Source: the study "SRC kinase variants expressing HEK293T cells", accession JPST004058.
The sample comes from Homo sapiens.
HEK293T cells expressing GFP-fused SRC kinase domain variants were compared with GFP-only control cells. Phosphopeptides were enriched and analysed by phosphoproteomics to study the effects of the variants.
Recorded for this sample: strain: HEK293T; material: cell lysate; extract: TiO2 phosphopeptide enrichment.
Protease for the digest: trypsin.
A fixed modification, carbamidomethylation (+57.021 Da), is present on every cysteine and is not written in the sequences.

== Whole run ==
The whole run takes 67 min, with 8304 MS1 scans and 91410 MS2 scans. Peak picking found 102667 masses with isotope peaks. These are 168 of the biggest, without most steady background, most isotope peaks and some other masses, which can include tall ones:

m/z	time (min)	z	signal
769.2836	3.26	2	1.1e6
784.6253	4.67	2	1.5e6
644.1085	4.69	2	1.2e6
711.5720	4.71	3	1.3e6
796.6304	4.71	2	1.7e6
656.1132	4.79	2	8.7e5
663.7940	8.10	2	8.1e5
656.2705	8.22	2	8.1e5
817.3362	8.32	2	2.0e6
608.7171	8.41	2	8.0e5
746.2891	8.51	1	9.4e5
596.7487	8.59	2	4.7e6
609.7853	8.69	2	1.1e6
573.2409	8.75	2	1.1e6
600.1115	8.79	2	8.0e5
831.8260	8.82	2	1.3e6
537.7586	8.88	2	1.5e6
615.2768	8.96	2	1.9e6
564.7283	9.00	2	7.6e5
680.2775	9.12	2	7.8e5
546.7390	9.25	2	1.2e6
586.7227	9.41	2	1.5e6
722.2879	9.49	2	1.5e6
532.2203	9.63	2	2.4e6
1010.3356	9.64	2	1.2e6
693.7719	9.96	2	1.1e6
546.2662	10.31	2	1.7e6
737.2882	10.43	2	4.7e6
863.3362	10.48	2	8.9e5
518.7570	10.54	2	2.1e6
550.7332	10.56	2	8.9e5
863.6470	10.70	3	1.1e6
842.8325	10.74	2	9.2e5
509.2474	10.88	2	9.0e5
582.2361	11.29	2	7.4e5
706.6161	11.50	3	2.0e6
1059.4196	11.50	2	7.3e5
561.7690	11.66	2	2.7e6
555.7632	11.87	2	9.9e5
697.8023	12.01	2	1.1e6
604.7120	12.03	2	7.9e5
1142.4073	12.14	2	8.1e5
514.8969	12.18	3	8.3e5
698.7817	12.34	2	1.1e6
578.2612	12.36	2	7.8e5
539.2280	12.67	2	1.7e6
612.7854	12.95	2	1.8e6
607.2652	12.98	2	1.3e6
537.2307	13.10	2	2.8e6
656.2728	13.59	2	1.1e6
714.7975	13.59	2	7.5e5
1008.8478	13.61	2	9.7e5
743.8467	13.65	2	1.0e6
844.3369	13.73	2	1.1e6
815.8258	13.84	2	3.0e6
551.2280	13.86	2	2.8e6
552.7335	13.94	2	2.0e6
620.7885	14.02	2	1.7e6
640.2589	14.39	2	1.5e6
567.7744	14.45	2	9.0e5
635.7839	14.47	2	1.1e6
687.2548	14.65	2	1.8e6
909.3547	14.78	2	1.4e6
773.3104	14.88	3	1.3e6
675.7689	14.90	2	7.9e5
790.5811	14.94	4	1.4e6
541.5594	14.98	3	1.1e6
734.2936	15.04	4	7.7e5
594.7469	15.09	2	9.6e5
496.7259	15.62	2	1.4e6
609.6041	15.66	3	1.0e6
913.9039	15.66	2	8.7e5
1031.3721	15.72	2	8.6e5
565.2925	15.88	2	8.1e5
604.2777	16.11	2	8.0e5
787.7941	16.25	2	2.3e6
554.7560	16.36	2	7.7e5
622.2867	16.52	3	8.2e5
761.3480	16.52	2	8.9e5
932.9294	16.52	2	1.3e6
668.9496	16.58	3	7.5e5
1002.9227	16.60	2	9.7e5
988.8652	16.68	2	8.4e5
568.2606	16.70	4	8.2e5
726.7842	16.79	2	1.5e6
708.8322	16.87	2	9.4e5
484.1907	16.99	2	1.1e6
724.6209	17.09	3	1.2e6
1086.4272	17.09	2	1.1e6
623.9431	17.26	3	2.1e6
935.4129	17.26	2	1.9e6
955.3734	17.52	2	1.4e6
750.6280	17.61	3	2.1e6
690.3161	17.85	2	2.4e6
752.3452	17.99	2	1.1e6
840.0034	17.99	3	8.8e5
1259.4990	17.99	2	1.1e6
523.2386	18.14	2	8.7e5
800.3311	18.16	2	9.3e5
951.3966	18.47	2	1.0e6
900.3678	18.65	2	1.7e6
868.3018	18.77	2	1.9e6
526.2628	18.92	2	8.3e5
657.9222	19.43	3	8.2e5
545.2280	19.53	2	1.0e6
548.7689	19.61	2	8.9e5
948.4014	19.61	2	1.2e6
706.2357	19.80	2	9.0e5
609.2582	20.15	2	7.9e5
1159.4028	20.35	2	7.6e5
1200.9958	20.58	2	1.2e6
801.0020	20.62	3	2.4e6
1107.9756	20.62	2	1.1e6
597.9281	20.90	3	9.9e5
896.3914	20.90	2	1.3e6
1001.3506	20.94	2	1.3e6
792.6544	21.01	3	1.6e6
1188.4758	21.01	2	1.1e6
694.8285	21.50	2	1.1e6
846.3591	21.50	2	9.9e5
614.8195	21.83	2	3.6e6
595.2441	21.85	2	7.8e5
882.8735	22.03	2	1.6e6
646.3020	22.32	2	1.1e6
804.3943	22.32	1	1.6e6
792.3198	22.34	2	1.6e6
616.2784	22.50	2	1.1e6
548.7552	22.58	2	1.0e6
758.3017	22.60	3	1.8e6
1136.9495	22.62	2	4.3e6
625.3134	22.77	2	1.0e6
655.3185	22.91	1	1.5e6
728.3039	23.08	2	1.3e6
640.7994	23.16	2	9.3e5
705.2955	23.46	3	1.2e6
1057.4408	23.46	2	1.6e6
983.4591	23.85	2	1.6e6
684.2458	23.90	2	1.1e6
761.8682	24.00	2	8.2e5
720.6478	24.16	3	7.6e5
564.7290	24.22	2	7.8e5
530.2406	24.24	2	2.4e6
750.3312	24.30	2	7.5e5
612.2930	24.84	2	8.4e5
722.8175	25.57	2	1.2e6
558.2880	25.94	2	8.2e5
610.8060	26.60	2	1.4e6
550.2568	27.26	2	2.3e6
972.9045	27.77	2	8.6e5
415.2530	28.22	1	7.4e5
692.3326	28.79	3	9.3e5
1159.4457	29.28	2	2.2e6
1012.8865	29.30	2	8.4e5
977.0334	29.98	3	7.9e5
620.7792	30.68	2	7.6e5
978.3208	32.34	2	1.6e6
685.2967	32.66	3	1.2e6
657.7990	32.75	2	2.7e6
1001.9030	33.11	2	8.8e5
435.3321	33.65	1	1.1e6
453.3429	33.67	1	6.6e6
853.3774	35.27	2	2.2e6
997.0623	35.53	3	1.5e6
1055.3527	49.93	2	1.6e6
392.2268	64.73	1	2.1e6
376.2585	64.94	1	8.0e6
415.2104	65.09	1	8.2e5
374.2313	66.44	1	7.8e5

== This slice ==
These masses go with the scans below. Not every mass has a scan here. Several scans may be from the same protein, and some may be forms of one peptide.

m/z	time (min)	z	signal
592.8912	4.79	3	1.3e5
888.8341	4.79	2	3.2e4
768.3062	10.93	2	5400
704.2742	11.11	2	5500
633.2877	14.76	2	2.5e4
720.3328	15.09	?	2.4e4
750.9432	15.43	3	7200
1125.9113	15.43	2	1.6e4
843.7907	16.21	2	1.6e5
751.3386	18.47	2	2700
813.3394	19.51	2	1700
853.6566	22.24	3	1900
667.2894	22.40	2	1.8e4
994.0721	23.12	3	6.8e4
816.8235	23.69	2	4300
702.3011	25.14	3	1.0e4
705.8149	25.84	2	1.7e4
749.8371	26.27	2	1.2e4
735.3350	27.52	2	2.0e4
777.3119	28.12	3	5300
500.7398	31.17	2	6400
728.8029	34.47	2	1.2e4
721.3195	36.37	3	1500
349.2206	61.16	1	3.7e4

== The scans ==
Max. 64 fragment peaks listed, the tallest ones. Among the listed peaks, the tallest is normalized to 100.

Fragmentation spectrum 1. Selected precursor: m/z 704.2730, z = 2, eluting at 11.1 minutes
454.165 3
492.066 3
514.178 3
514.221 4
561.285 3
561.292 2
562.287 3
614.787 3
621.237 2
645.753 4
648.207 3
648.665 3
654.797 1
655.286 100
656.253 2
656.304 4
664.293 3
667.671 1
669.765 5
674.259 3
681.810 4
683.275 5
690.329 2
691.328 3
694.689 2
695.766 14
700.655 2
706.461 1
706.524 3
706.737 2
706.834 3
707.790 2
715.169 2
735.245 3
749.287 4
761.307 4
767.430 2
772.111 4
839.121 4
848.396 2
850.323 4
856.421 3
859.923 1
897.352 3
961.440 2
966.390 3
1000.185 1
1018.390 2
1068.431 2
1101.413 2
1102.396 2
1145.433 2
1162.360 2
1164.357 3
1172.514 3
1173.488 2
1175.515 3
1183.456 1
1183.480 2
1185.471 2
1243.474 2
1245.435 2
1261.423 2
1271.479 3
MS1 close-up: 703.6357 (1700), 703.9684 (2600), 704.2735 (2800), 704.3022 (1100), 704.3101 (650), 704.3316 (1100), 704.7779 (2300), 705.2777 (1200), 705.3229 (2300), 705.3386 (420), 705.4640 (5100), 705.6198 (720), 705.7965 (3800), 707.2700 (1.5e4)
Assignment: HSDNPS(ph)EEGEVK (98%)
Protein: Chromodomain-helicase-DNA-binding protein 2 (CHD2, O14647)
Ions assigned: {"precursor-H3PO4^2+": 655.286, "precursor-NH3^2+": 695.766, "b7-H3PO4": 749.287, "b4": 454.165, "y11-H3PO4": 1172.514, "y5": 561.285, "y9": 1068.431, "b10": 1162.360, "b11": 1261.423, "y6": 690.329, "y10": 1183.456}

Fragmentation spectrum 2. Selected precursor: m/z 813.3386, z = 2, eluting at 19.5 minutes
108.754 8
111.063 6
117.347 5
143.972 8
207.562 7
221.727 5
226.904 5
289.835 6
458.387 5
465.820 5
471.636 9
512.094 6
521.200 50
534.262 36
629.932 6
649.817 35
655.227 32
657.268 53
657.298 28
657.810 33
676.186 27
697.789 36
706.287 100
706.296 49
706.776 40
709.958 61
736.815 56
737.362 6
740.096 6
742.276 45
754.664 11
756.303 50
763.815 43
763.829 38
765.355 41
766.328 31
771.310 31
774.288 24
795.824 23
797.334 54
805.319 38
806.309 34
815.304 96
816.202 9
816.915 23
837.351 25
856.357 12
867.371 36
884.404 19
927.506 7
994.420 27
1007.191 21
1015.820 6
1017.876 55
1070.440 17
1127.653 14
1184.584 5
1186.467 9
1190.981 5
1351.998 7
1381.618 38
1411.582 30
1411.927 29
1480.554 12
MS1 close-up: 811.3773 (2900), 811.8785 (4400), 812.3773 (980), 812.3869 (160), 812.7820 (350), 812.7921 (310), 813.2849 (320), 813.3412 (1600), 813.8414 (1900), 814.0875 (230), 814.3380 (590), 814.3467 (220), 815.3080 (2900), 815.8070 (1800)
Assignment: VDPEDTNLNQDS(ph)AK (90%)
Protein: DnaJ homolog subfamily C member 21 (DNAJC21, Q5F1R6)
Ions assigned: {"y12^2+": 706.287, "b6": 657.268, "y6": 742.276, "y13^2+": 763.815, "y12-NH3^2+": 697.789, "b8-NH3": 867.371, "b7": 771.310, "y12": 1411.582, "y12-H3PO4^2+": 657.298, "y7-H2O": 837.351, "b8": 884.404, "y9": 1070.440}

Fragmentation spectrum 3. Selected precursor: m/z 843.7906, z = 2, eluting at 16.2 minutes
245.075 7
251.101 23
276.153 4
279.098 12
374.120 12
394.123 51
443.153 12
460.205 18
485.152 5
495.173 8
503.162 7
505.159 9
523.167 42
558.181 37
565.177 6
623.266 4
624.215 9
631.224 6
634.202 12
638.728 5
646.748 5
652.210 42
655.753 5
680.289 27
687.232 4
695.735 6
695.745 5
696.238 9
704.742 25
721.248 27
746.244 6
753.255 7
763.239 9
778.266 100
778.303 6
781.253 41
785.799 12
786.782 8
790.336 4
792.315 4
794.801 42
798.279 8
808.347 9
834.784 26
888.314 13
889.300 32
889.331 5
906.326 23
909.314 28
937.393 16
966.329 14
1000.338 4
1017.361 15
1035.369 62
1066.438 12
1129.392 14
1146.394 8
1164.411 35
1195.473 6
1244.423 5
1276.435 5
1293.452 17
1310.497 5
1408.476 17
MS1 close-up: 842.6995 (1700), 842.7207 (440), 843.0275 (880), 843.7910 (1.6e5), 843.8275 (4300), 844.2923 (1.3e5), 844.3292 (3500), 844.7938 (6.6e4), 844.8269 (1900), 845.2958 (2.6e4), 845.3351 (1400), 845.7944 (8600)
Assignment: DYDEEEQGYDS(ph)EK (99%)
Protein: Serine/arginine-rich splicing factor 11 (SRSF11, Q05519)
Ions assigned: {"y6": 778.266, "y8": 1035.369, "b3": 394.123, "b4": 523.167, "precursor-H3PO4^2+": 794.801, "b5": 652.210, "b6": 781.253, "y4": 558.181, "y9": 1164.411, "y7-NH3": 889.300, "b7": 909.314, "y6-H3PO4": 680.289, "y5": 721.248, "precursor-H2O^2+": 834.784, "y11^2+": 704.742, "y7": 906.326, "a2": 251.101, "y4-H3PO4": 460.205, "y10": 1293.452, "y11": 1408.476, "y8-H3PO4": 937.393, "y8-H2O": 1017.361, "b9": 1129.392, "b8": 966.329, "y7-H2O": 888.314, "b5-H2O": 634.202, "y3": 443.153, "y9-H3PO4": 1066.438, "b2": 279.098, "internal DEE": 374.120, "b6-H2O": 763.239, "y11-NH3^2+": 696.238, "a5": 624.215, "y7-H3PO4": 808.347, "b4-H2O": 505.159, "a4": 495.173, "y9-H2O": 1146.394, "internal DE": 245.075, "a6": 753.255, "internal DEEE": 503.162, "y11-H2O^2+": 695.735, "y10-H3PO4": 1195.473, "y10-NH3": 1276.435, "y11-H3PO4": 1310.497, "y11-H3PO4^2+": 655.753, "b10": 1244.423, "y5-H3PO4": 623.266, "y2": 276.153}

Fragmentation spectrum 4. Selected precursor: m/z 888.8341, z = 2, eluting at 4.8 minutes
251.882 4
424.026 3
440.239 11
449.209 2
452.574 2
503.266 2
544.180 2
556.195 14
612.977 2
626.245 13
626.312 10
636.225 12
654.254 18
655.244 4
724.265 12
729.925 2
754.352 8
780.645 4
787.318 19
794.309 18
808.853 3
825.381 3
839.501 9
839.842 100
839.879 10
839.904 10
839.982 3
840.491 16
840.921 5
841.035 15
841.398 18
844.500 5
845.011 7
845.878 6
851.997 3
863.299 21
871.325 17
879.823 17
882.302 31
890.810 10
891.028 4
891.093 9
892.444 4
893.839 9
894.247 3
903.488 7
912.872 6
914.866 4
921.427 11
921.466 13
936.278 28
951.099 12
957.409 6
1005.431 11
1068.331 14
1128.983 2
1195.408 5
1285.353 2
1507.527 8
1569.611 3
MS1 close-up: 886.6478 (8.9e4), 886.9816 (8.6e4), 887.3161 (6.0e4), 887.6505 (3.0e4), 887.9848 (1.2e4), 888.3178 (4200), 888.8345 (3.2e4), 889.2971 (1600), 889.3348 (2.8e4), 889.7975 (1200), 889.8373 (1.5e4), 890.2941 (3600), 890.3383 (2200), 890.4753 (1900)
Assignment: HDDGTQS(ph)DSENAGAHR (85%)
Protein: Centrosomal protein of 170 kDa (CEP170, Q5SW79)
Ions assigned: {"precursor-H3PO4^2+": 839.842, "b8": 936.278, "b6": 654.254, "y8": 841.398, "y11^2+": 626.245, "y4": 440.239}

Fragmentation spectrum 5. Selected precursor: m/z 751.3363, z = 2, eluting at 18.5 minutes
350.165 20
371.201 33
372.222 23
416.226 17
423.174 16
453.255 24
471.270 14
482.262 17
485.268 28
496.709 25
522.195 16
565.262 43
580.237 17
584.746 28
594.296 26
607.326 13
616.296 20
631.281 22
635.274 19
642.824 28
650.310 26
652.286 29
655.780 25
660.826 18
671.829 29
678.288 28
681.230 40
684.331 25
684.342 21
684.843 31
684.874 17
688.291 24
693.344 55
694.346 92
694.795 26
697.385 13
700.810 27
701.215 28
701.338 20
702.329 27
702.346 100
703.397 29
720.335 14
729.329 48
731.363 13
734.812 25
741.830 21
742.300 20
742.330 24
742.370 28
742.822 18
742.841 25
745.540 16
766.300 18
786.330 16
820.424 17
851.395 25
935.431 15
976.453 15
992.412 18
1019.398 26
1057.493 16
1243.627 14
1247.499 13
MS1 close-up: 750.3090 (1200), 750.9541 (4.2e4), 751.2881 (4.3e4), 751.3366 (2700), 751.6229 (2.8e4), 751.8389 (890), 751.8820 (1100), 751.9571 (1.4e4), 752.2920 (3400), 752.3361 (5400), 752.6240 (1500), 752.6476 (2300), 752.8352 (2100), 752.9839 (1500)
Assignment: TPLTS(ph)ADEHVHSK (45%); T(ph)PLTSADEHVHSK (30%); TPLT(ph)SADEHVHSK (20%)
The fragments leave the site open.
Protein: Centrosomal protein of 170 kDa (CEP170, Q5SW79)
Ions assigned (top candidate): {"precursor-H3PO4^2+": 702.346, "y3": 371.201, "y11^2+": 652.286, "b12^2+": 678.288, "y12^2+": 700.810, "y7": 851.395, "precursor-H2O^2+": 742.330, "precursor-NH3^2+": 742.822, "b7": 766.300, "b5": 580.237, "b5-H3PO4": 482.262, "y5": 607.326}

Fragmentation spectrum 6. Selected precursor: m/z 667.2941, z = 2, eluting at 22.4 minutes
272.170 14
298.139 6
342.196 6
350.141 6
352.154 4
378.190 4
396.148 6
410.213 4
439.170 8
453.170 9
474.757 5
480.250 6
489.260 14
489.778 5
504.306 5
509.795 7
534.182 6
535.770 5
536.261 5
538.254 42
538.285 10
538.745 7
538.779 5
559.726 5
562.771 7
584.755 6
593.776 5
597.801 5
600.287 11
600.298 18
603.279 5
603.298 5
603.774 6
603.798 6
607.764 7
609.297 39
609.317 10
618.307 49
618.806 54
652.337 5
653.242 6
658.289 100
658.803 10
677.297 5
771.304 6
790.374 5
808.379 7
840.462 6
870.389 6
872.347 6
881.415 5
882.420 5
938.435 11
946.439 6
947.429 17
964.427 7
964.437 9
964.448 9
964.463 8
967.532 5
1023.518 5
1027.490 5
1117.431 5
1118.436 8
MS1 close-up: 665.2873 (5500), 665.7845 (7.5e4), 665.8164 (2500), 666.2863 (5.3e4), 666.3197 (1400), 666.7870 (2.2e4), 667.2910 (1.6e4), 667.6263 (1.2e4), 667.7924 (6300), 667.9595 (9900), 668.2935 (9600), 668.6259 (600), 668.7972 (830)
Assignment: EEHGIELSS(ph)PR (95%)
Protein: Chromodomain-helicase-DNA-binding protein 2 (CHD2, O14647)
Ions assigned: {"precursor-H2O^2+": 658.289, "precursor-H3PO4^2+ iso1": 618.806, "precursor-H3PO4^2+": 618.307, "y9^2+": 538.254, "y2": 272.170, "y9-H3PO4^2+": 489.260, "y8": 938.435, "b9-H3PO4": 964.437, "b4": 453.170, "y3": 439.170, "b7": 808.379, "b3": 396.148, "y8-H3PO4": 840.462, "y10-H2O^2+": 593.776, "b6-H2O": 677.297, "y7 iso1": 882.420, "b7-H2O": 790.374, "y7": 881.415}

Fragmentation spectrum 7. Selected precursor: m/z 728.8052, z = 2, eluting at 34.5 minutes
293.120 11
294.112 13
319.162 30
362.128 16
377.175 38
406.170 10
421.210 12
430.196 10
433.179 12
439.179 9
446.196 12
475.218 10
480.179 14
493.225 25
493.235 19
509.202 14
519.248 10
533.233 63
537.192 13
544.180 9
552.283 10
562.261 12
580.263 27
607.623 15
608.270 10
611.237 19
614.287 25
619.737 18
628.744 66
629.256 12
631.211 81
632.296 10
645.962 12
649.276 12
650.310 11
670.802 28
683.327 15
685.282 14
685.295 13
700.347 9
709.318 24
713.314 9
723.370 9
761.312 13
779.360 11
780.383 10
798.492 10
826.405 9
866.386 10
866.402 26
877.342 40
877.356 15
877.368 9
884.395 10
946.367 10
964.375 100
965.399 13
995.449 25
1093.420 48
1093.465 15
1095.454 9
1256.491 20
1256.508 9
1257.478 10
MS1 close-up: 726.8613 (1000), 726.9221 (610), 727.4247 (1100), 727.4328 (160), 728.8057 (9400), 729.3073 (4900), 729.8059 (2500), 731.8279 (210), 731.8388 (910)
Assignment: SLYESFVSS(ph)SDR (70%); SLYESFVSSS(ph)DR (30%)
The fragments leave the site open.
Protein: Negative elongation factor E (NELFE, P18615)
Ions assigned (top candidate): {"y8": 964.375, "y5": 631.211, "y10^2+": 628.744, "y5-H3PO4": 533.233, "y9": 1093.420, "y7": 877.342, "y3": 377.175, "b5": 580.263, "y8-H3PO4": 866.402, "y9-H3PO4": 995.449, "b4": 493.225, "b6-H2O": 709.318, "y10": 1256.491, "y10-H2O^2+": 619.737, "y11^2+": 685.282, "internal SFVS": 421.210, "y4-H3PO4": 446.196, "b5-H2O": 562.261, "y7-H3PO4": 779.360, "y6-H3PO4": 632.296, "y8-H2O": 946.367, "b4-H2O": 475.218, "y4": 544.180, "b7": 826.405, "y7^2+": 439.179}

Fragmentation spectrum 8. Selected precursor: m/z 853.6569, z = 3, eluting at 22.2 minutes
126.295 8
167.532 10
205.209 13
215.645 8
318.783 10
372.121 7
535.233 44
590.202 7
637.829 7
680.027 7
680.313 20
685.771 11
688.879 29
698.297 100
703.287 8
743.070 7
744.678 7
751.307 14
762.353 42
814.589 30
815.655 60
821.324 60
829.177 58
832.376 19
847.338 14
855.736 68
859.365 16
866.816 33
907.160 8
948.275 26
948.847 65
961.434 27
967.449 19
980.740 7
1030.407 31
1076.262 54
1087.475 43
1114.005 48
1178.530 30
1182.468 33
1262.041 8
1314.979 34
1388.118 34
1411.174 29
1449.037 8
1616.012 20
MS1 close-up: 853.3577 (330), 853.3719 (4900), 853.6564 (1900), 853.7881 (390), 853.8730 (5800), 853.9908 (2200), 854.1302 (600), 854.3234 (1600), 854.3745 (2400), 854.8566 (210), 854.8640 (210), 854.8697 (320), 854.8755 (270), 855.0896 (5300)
Assignment: KETWDTAEEDSGTDS(ph)EYDESGK (30%); KETWDTAEEDSGT(ph)DSEYDESGK (15%); KETWDTAEEDS(ph)GTDSEYDESGK (10%)
The fragments leave the site open.
Protein: Ubiquitin carboxyl-terminal hydrolase 47 (USP47, Q96K76), if the peptide is right
Ions assigned (top candidate): {"y6": 698.297, "y5": 535.233, "b15^2+": 866.816, "b8": 961.434, "b7": 832.376}

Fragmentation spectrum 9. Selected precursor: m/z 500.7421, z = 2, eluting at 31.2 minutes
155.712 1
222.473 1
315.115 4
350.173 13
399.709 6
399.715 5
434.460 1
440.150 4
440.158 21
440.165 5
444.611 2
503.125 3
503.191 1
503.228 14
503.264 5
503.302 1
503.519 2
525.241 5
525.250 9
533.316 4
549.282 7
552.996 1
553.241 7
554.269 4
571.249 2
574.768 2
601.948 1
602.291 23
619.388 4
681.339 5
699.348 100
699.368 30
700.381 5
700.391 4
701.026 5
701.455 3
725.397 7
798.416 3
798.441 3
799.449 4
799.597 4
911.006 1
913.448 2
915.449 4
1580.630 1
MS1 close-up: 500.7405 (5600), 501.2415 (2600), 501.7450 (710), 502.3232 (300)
Assignment: SDVPVY(ph)LK (99%)
Protein: Centrosomal protein of 170 kDa (CEP170, Q5SW79)
Ions assigned: {"y5": 699.348, "y4": 602.291, "internal PVY(ph)": 440.158, "y3": 503.228, "y5^2+": 350.173, "internal PVY(ph)L": 553.241, "y6^2+": 399.709, "y6": 798.416, "y7": 913.448}

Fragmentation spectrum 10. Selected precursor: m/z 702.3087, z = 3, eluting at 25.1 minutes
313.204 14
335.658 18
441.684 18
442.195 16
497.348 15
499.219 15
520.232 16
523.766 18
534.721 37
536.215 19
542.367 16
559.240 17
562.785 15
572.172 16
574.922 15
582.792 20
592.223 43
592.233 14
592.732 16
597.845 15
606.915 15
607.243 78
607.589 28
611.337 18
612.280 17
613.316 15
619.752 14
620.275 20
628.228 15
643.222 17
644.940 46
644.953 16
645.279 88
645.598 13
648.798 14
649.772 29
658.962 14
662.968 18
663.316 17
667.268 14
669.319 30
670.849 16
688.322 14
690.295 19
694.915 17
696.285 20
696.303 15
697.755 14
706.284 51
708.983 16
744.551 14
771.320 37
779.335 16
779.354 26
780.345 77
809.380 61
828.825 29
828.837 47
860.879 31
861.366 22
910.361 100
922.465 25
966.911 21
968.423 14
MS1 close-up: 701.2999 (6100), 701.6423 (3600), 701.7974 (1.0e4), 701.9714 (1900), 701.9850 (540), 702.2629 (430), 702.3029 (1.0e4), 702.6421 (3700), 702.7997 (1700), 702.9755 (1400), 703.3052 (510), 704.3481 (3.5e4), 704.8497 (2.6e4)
Assignment: RRPY(ph)NDDADIDYINER (90%)
Protein: Pre-mRNA-splicing factor SYF2 (SYF2, O95926)
Ions assigned: {"y6": 809.380, "b11^2+": 706.284, "b8^2+": 534.721, "y7": 922.465, "b6^2+": 441.684, "y10^2+": 612.280, "b9^2+ iso1": 592.732, "precursor-H2O^3+": 696.303, "b9^2+": 592.233}

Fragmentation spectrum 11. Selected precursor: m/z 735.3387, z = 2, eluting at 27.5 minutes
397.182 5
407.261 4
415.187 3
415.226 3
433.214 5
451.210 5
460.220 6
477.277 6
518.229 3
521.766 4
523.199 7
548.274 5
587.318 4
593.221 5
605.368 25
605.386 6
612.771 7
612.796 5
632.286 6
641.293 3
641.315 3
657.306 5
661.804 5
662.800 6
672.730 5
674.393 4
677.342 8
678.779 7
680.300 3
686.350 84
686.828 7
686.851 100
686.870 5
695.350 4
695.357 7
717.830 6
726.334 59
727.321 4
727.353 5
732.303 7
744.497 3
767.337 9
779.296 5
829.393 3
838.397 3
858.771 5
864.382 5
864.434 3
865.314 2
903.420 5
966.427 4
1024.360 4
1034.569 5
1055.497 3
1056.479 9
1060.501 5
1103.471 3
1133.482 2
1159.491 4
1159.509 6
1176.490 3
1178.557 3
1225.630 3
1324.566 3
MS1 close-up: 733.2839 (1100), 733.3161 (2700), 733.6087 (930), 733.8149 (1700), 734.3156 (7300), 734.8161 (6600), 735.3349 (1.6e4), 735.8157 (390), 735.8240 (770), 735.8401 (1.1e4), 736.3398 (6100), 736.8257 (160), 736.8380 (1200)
Assignment: EERPEGS(ph)PTLFK (99%)
Protein: Retinoic acid-induced protein 1 (RAI1, Q7Z5J4)
Ions assigned: {"precursor-H3PO4^2+ iso1": 686.851, "precursor-H3PO4^2+": 686.350, "precursor-H2O^2+": 726.334, "y5": 605.368, "b7-H3PO4": 767.337, "b9-H2O^2+": 523.199, "b3-H2O": 397.182, "b8-H3PO4": 864.382, "y11-H2O^2+": 661.804, "y6-H3PO4": 674.393, "y3": 407.261, "b3": 415.187, "b5": 641.293, "y9": 1055.497, "b6-H2O": 680.300, "y7": 829.393, "b10": 1176.490, "b7": 865.314}

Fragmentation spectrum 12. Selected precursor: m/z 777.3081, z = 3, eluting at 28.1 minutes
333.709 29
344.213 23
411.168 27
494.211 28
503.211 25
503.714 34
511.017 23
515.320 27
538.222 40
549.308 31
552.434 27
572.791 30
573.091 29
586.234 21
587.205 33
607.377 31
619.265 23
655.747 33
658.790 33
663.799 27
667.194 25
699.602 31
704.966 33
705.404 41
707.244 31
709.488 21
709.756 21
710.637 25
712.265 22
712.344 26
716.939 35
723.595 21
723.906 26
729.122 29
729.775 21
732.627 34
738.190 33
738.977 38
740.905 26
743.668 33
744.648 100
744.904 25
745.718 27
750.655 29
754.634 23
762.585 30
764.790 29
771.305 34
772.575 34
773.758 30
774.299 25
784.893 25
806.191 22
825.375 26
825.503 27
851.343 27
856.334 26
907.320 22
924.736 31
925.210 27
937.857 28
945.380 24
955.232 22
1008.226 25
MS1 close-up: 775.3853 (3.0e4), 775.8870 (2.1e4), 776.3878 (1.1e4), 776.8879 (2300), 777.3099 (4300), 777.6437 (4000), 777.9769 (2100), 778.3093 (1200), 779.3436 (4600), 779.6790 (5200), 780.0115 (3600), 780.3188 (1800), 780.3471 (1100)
Assignment: TPEQYYQTFS(ph)PSSSHS(ph)PAR (40%); TPEQYYQTFS(ph)PSSS(ph)HSPAR (10%); TPEQYYQTFS(ph)PSS(ph)SHSPAR (5%); TPEQYYQTFSPS(ph)SSHS(ph)PAR (5%)
The fragments leave the site open.
Protein: Retinoic acid-induced protein 1 (RAI1, Q7Z5J4), if the peptide is right
Ions assigned (top candidate): {"precursor-H3PO4^3+": 744.648, "precursor-H2O^3+": 771.305, "y15^2+": 937.857, "y9-H2O^2+": 494.211, "y7^2+": 411.168, "y14^2+": 856.334, "y9^2+": 503.211, "b16-H3PO4^2+": 945.380, "b5": 619.265}

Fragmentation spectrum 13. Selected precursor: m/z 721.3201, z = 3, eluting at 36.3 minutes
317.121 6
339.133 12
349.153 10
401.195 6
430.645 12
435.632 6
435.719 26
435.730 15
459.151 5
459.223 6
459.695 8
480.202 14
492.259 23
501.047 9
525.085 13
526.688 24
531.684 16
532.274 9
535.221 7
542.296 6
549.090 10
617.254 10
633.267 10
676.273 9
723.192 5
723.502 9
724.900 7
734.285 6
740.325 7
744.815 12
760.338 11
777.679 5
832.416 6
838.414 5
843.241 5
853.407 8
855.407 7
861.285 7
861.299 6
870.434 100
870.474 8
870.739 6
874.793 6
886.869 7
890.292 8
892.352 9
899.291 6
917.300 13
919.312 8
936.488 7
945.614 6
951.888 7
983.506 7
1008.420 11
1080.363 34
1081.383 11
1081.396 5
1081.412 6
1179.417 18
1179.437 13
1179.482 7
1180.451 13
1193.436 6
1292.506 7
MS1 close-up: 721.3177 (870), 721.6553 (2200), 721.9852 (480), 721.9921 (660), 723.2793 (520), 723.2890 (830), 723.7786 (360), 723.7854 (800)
Assignment: REDESY(ph)GYVLPNHMMLK (99%)
Protein: Exosome complex component 10 (EXOSC10, Q01780)
Ions assigned: {"y7": 870.434, "b8": 1080.363, "y7^2+": 435.719, "y8^2+": 492.259, "b8-H2O^2+": 531.684, "internal PNHM": 480.202, "b9 iso1": 1180.451, "b7": 917.300, "b9": 1179.437, "b6^2+": 430.645, "b16^2+": 1008.420, "b5": 617.254, "y7-NH3": 853.407, "y8": 983.506, "b15^2+": 951.888, "b10": 1292.506, "b7-H2O": 899.291, "b7^2+": 459.151, "b6-NH3": 843.241}

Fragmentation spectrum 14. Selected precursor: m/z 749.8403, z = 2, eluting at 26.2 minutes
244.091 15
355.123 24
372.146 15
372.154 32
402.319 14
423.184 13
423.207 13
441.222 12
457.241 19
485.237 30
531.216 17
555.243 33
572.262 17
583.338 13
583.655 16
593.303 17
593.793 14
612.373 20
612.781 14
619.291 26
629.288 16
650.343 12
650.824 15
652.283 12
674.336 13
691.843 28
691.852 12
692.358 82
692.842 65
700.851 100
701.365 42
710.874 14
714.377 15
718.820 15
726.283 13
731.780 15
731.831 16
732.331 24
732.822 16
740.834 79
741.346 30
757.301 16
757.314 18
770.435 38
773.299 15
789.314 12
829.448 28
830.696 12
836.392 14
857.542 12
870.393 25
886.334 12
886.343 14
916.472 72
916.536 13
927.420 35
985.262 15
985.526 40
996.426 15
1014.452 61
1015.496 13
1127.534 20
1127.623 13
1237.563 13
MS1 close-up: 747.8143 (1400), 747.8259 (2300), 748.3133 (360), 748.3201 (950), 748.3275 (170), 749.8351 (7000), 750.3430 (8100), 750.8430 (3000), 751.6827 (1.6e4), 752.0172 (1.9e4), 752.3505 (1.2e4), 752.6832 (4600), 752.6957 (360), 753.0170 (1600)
Assignment: QDQISGLSQS(ph)EVK (55%); QDQISGLS(ph)QSEVK (45%)
The fragments leave the site open.
Protein: Protein SCAF11 (SCAF11, Q99590)
Ions assigned (top candidate): {"precursor-H3PO4^2+": 700.851, "precursor-H2O^2+": 740.834, "y9-H3PO4": 916.472, "y9": 1014.452, "y8": 927.420, "b5-NH3": 555.243, "b3": 372.154, "b4": 485.237, "y8-H3PO4": 829.448, "y11-H2O^2+": 619.291, "y7": 870.393, "b3-NH3": 355.123, "y10": 1127.534, "a4": 457.241, "y6": 757.314, "b5": 572.262, "b6": 629.288, "y9-H2O": 996.426, "b2": 244.091}

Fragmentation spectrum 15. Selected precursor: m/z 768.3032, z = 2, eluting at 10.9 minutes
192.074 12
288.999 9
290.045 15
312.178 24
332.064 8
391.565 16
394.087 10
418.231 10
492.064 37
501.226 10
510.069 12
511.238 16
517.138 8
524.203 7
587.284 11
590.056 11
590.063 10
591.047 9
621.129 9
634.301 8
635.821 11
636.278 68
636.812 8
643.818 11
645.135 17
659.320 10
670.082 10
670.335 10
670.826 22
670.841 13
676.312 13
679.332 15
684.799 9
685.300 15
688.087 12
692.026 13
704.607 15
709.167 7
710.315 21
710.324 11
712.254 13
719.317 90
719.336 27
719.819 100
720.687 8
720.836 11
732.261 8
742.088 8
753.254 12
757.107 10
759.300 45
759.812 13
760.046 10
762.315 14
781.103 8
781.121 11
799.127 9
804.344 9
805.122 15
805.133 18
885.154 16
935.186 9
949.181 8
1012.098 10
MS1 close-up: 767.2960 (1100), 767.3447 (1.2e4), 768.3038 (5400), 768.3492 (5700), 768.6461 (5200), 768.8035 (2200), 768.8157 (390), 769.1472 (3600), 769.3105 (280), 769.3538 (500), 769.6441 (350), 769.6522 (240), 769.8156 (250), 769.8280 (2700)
Assignment: S(ph)PHDSKS(ph)PLDHR (85%)
Protein: Chromodomain-helicase-DNA-binding protein 2 (CHD2, O14647)
Ions assigned: {"precursor-H3PO4^2+ iso1": 719.819, "precursor-H3PO4^2+": 719.317, "y10^2+": 636.278, "precursor-H2O^2+": 759.300, "y2": 312.178, "y11^2+ iso1": 685.300, "y10-H3PO4^2+": 587.284, "y11-H3PO4^2+": 635.821, "y8-H2O^2+": 501.226, "y6": 804.344, "y11^2+": 684.799, "b6-H3PO4": 634.301, "b6": 732.261, "b4": 517.138}

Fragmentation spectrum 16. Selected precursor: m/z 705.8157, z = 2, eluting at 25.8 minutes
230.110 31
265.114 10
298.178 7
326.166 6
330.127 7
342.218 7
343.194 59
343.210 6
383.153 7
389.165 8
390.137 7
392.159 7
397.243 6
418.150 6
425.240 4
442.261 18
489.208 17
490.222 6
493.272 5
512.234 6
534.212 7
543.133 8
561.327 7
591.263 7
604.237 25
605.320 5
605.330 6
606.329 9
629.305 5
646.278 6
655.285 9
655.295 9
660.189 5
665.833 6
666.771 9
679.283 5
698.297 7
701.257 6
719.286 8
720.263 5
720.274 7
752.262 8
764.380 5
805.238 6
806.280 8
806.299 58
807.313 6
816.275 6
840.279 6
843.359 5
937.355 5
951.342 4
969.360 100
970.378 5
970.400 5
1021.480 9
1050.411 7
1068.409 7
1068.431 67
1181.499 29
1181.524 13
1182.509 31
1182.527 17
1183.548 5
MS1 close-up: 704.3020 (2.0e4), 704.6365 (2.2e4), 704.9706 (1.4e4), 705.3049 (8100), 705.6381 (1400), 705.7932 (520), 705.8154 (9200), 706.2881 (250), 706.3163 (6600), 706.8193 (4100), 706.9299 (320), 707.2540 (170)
Assignment: TQIVYSDDVY(ph)K (99%)
Protein: Negative elongation factor E (NELFE, P18615)
Ions assigned: {"y7": 969.360, "y8": 1068.431, "b3": 343.194, "y6": 806.299, "b2": 230.110, "y4": 604.237, "b4": 442.261, "y3": 489.208, "y9 iso1": 1182.527, "y9": 1181.524, "y10^2+": 655.285, "b9": 1021.480, "y8-H2O": 1050.411, "internal DDV": 330.127, "y2": 390.137, "y9^2+": 591.263, "b5": 605.330, "b3-NH3": 326.166, "y10-H2O^2+": 646.278, "y5-H2O": 701.257, "y7-H2O": 951.342, "b4-NH3": 425.240}

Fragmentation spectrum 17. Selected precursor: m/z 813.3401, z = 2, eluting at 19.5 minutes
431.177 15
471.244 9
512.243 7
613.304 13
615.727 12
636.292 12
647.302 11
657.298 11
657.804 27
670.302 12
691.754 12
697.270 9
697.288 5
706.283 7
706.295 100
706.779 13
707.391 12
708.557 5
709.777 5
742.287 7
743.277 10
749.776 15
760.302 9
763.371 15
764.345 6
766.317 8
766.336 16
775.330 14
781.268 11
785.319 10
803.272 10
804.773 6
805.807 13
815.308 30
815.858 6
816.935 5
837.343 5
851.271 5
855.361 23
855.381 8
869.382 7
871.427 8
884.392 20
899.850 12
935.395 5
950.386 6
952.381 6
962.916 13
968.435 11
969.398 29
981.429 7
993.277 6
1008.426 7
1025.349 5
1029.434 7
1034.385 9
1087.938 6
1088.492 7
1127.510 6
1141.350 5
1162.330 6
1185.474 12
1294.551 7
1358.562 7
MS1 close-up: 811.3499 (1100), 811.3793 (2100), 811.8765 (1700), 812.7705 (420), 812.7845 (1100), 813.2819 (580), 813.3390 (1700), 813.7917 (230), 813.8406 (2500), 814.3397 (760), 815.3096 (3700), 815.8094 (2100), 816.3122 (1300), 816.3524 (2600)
Same precursor as scan 2 and at about the same time. The peaks in common include scan 2's b8, y6 and y12^2+.
Assignment: VDPEDTNLNQDS(ph)AK (90%)
Protein: DnaJ homolog subfamily C member 21 (DNAJC21, Q5F1R6)
Ions assigned: {"y12^2+": 706.295, "y8": 969.398, "y7": 855.361, "b8": 884.392, "internal PEDTNL": 670.302, "y10": 1185.474, "y12-H3PO4^2+": 657.298, "y8-H3PO4": 871.427, "b9-NH3": 981.429, "y6": 742.287, "y8-NH3": 952.381, "precursor-H3PO4^2+": 764.345, "y7-H2O": 837.343, "y12-H2O^2+": 697.288}

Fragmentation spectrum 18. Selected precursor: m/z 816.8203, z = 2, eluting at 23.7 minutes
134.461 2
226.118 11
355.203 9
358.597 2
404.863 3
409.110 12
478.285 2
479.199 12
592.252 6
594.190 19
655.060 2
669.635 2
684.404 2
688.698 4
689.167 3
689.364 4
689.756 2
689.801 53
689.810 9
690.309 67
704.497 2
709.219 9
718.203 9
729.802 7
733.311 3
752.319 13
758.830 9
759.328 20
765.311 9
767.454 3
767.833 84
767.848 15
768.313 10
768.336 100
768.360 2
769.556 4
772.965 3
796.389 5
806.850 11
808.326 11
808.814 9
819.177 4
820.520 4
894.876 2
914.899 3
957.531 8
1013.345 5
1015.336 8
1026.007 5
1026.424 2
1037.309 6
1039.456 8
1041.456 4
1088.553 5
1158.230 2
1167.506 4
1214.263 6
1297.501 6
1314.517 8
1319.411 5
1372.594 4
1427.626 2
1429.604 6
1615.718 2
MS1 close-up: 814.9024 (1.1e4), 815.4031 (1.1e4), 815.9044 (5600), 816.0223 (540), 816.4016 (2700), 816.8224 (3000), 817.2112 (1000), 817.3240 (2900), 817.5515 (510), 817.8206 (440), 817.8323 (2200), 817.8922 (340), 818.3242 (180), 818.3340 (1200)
Assignment: S(ph)SPGGQDEGGFMAQGK (60%); SS(ph)PGGQDEGGFMAQGK (30%)
The fragments leave the site open.
Protein: Paxillin (PXN, P49023)
Ions assigned (top candidate): {"precursor-H3PO4^2+ iso1": 768.336, "precursor-H3PO4^2+": 767.833, "b6": 594.190, "b4": 409.110, "b7": 709.219, "y14^2+": 689.810, "y10": 1039.456, "y11": 1167.506, "y15^2+": 733.311}

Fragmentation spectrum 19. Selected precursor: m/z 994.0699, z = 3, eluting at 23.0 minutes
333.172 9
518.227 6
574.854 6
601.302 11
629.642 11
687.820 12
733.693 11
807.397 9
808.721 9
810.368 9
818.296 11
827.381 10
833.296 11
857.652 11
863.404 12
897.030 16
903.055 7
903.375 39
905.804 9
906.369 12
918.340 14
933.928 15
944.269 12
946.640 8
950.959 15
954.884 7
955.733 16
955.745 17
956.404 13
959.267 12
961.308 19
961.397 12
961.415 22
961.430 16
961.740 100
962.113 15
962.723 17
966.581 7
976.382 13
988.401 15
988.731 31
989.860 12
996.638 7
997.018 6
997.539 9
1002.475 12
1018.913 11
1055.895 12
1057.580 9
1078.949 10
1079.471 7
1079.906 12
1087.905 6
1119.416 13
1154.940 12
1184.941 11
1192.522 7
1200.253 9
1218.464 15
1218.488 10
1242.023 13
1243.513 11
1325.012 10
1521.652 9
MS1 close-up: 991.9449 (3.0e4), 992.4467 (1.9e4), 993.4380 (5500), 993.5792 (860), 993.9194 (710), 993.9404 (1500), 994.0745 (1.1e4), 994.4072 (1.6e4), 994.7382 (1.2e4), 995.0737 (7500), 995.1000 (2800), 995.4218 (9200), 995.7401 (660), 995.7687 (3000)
Assignment: DS(ph)APELNVSS(ph)SETEEDKEEAKPDGEK (10%); DS(ph)APELNVSSS(ph)ETEEDKEEAKPDGEK (10%); DS(ph)APELNVS(ph)SSETEEDKEEAKPDGEK (10%); DSAPELNVS(ph)S(ph)SETEEDKEEAKPDGEK (5%)
The fragments leave the site open.
Protein: Ubiquitin carboxyl-terminal hydrolase 48 (USP48, Q86UV5), if the peptide is right
Ions assigned (top candidate): {"precursor-NH3^3+ iso1": 988.731, "precursor-H3PO4^3+": 961.415, "b21^2+": 1218.464, "precursor-NH3^3+": 988.401, "b9-NH3": 976.382, "b8": 906.369, "y12^2+": 687.820, "y9": 1002.475, "b17^2+": 989.860, "y19-NH3^2+": 1078.949, "y3": 333.172, "y21-NH3^2+": 1192.522}

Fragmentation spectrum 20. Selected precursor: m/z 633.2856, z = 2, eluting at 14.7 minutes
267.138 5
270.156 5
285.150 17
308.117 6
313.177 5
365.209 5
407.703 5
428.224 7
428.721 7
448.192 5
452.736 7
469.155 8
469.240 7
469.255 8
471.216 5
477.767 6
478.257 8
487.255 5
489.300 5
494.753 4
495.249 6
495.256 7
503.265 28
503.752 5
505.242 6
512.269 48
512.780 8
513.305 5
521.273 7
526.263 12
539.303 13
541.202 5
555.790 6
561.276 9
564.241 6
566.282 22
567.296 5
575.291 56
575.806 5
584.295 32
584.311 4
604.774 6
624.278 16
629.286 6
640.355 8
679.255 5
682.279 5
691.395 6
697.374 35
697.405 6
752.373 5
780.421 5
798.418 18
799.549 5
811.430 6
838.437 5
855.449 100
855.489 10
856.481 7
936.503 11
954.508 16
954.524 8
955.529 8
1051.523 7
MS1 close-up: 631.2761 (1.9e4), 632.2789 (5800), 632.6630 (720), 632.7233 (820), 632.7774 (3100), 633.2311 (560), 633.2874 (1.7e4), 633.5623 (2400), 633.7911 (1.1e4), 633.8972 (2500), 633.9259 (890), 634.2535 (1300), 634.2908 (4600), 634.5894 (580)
Assignment: GSS(ph)VGTGTNLHR (80%); GS(ph)SVGTGTNLHR (20%)
The fragments leave the site open.
Protein: Serine/threonine-protein kinase D1 (PRKD1, Q15139)
Ions assigned (top candidate): {"y8": 855.449, "y10-H3PO4^2+": 512.269, "y6": 697.374, "precursor-H3PO4^2+": 584.295, "y7": 798.418, "precursor-H2O^2+": 624.278, "y9": 954.508, "y4": 539.303, "y9-H2O": 936.503, "y5": 640.355, "y9-NH3^2+": 469.240, "y8^2+": 428.224, "y11-H3PO4^2+": 555.790, "y11^2+": 604.774, "b8-H3PO4": 629.286, "y9^2+": 477.767, "y7-H2O": 780.421, "b6-H3PO4": 471.216}

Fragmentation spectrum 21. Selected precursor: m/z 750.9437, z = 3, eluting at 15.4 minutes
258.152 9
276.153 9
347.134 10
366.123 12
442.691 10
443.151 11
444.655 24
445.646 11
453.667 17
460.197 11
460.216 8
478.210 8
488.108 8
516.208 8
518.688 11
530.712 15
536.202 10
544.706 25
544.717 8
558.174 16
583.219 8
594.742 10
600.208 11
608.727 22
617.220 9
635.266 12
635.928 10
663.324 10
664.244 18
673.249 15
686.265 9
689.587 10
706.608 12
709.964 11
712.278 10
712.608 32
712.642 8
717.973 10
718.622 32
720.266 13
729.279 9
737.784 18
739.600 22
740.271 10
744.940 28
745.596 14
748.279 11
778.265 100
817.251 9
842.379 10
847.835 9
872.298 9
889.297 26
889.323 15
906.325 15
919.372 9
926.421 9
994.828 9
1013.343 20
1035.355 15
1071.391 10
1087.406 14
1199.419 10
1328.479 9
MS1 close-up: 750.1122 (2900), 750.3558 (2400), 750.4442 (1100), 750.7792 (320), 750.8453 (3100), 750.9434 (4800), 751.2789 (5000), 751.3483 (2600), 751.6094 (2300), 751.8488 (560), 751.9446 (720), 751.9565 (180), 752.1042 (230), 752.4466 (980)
Relative to scan 3, the neutral mass is about 564.24 Da heavier. The peaks in common include scan 3's y2, y6, y7 and y8. Moved by the same mass: scan 3's b4 to 1087.406 (b8 here).
Assignment: QVTRDY(ph)DEEEQGY(ph)DSEK (90%)
Protein: Serine/arginine-rich splicing factor 11 (SRSF11, Q05519)
Ions assigned: {"y6": 778.265, "precursor-H2O^3+": 744.940, "y7-NH3": 889.297, "y7-H2O^2+": 444.655, "b9^2+": 608.727, "b10-H2O^2+": 664.244, "y7^2+": 453.667, "b10^2+": 673.249, "y7": 906.325, "y8": 1035.355, "b8": 1087.406, "y4-H2O": 460.197, "b9-NH3^2+": 600.208, "b9-NH3": 1199.419, "y2": 276.153, "b10-NH3": 1328.479, "y12-H2O^2+": 817.251, "internal Y(ph)DE": 488.108, "y4": 478.210}

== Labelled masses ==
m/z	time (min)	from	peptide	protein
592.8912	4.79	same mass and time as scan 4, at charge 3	HDDGTQS(ph)DSENAGAHR	CEP170
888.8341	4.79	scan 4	HDDGTQS(ph)DSENAGAHR	CEP170
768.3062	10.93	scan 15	S(ph)PHDSKS(ph)PLDHR	CHD2
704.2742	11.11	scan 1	HSDNPS(ph)EEGEVK	CHD2
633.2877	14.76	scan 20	GSS(ph)VGTGTNLHR (site uncertain)	PRKD1
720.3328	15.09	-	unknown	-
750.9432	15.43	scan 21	QVTRDY(ph)DEEEQGY(ph)DSEK	SRSF11
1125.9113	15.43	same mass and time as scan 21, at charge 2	QVTRDY(ph)DEEEQGY(ph)DSEK	SRSF11
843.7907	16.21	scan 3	DYDEEEQGYDS(ph)EK	SRSF11
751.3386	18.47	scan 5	TPLTS(ph)ADEHVHSK (site uncertain)	CEP170
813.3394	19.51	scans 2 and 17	VDPEDTNLNQDS(ph)AK	DNAJC21
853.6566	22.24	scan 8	KETWDTAEEDSGTDS(ph)EYDESGK (only a guess)	USP47, if the peptide is right
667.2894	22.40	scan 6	EEHGIELSS(ph)PR	CHD2
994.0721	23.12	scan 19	DS(ph)APELNVSS(ph)SETEEDKEEAKPDGEK (only a guess)	USP48, if the peptide is right
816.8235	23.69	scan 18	S(ph)SPGGQDEGGFMAQGK (site uncertain)	PXN
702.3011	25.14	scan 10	RRPY(ph)NDDADIDYINER	SYF2
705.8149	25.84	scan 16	TQIVYSDDVY(ph)K	NELFE
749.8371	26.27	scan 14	QDQISGLSQS(ph)EVK (site uncertain)	SCAF11
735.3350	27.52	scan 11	EERPEGS(ph)PTLFK	RAI1
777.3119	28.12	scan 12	TPEQYYQTFS(ph)PSSSHS(ph)PAR (only a guess)	RAI1, if the peptide is right
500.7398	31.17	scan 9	SDVPVY(ph)LK	CEP170
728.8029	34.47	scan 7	SLYESFVSS(ph)SDR (site uncertain)	NELFE
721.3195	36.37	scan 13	REDESY(ph)GYVLPNHMMLK	EXOSC10
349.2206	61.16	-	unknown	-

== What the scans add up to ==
- Scans 1, 6 and 15: 3 peptides of Chromodomain-helicase-DNA-binding protein 2 (CHD2, O14647). These scans cover residues 1357-1379 and 1795-1806 of its 1828 residues.
- Scans 3 and 21: 2 peptides of Serine/arginine-rich splicing factor 11 (SRSF11, Q05519). These scans cover residues 420-436 of its 484 residues.
- Scans 4, 5 and 9: 3 peptides of Centrosomal protein of 170 kDa (CEP170, Q5SW79). These scans cover residues 359-366, 373-388 and 1055-1067 of its 1584 residues.
- Scans 7 and 16: 2 peptides of Negative elongation factor E (NELFE, P18615). These scans cover residues 131-142 and 363-373 of its 380 residues.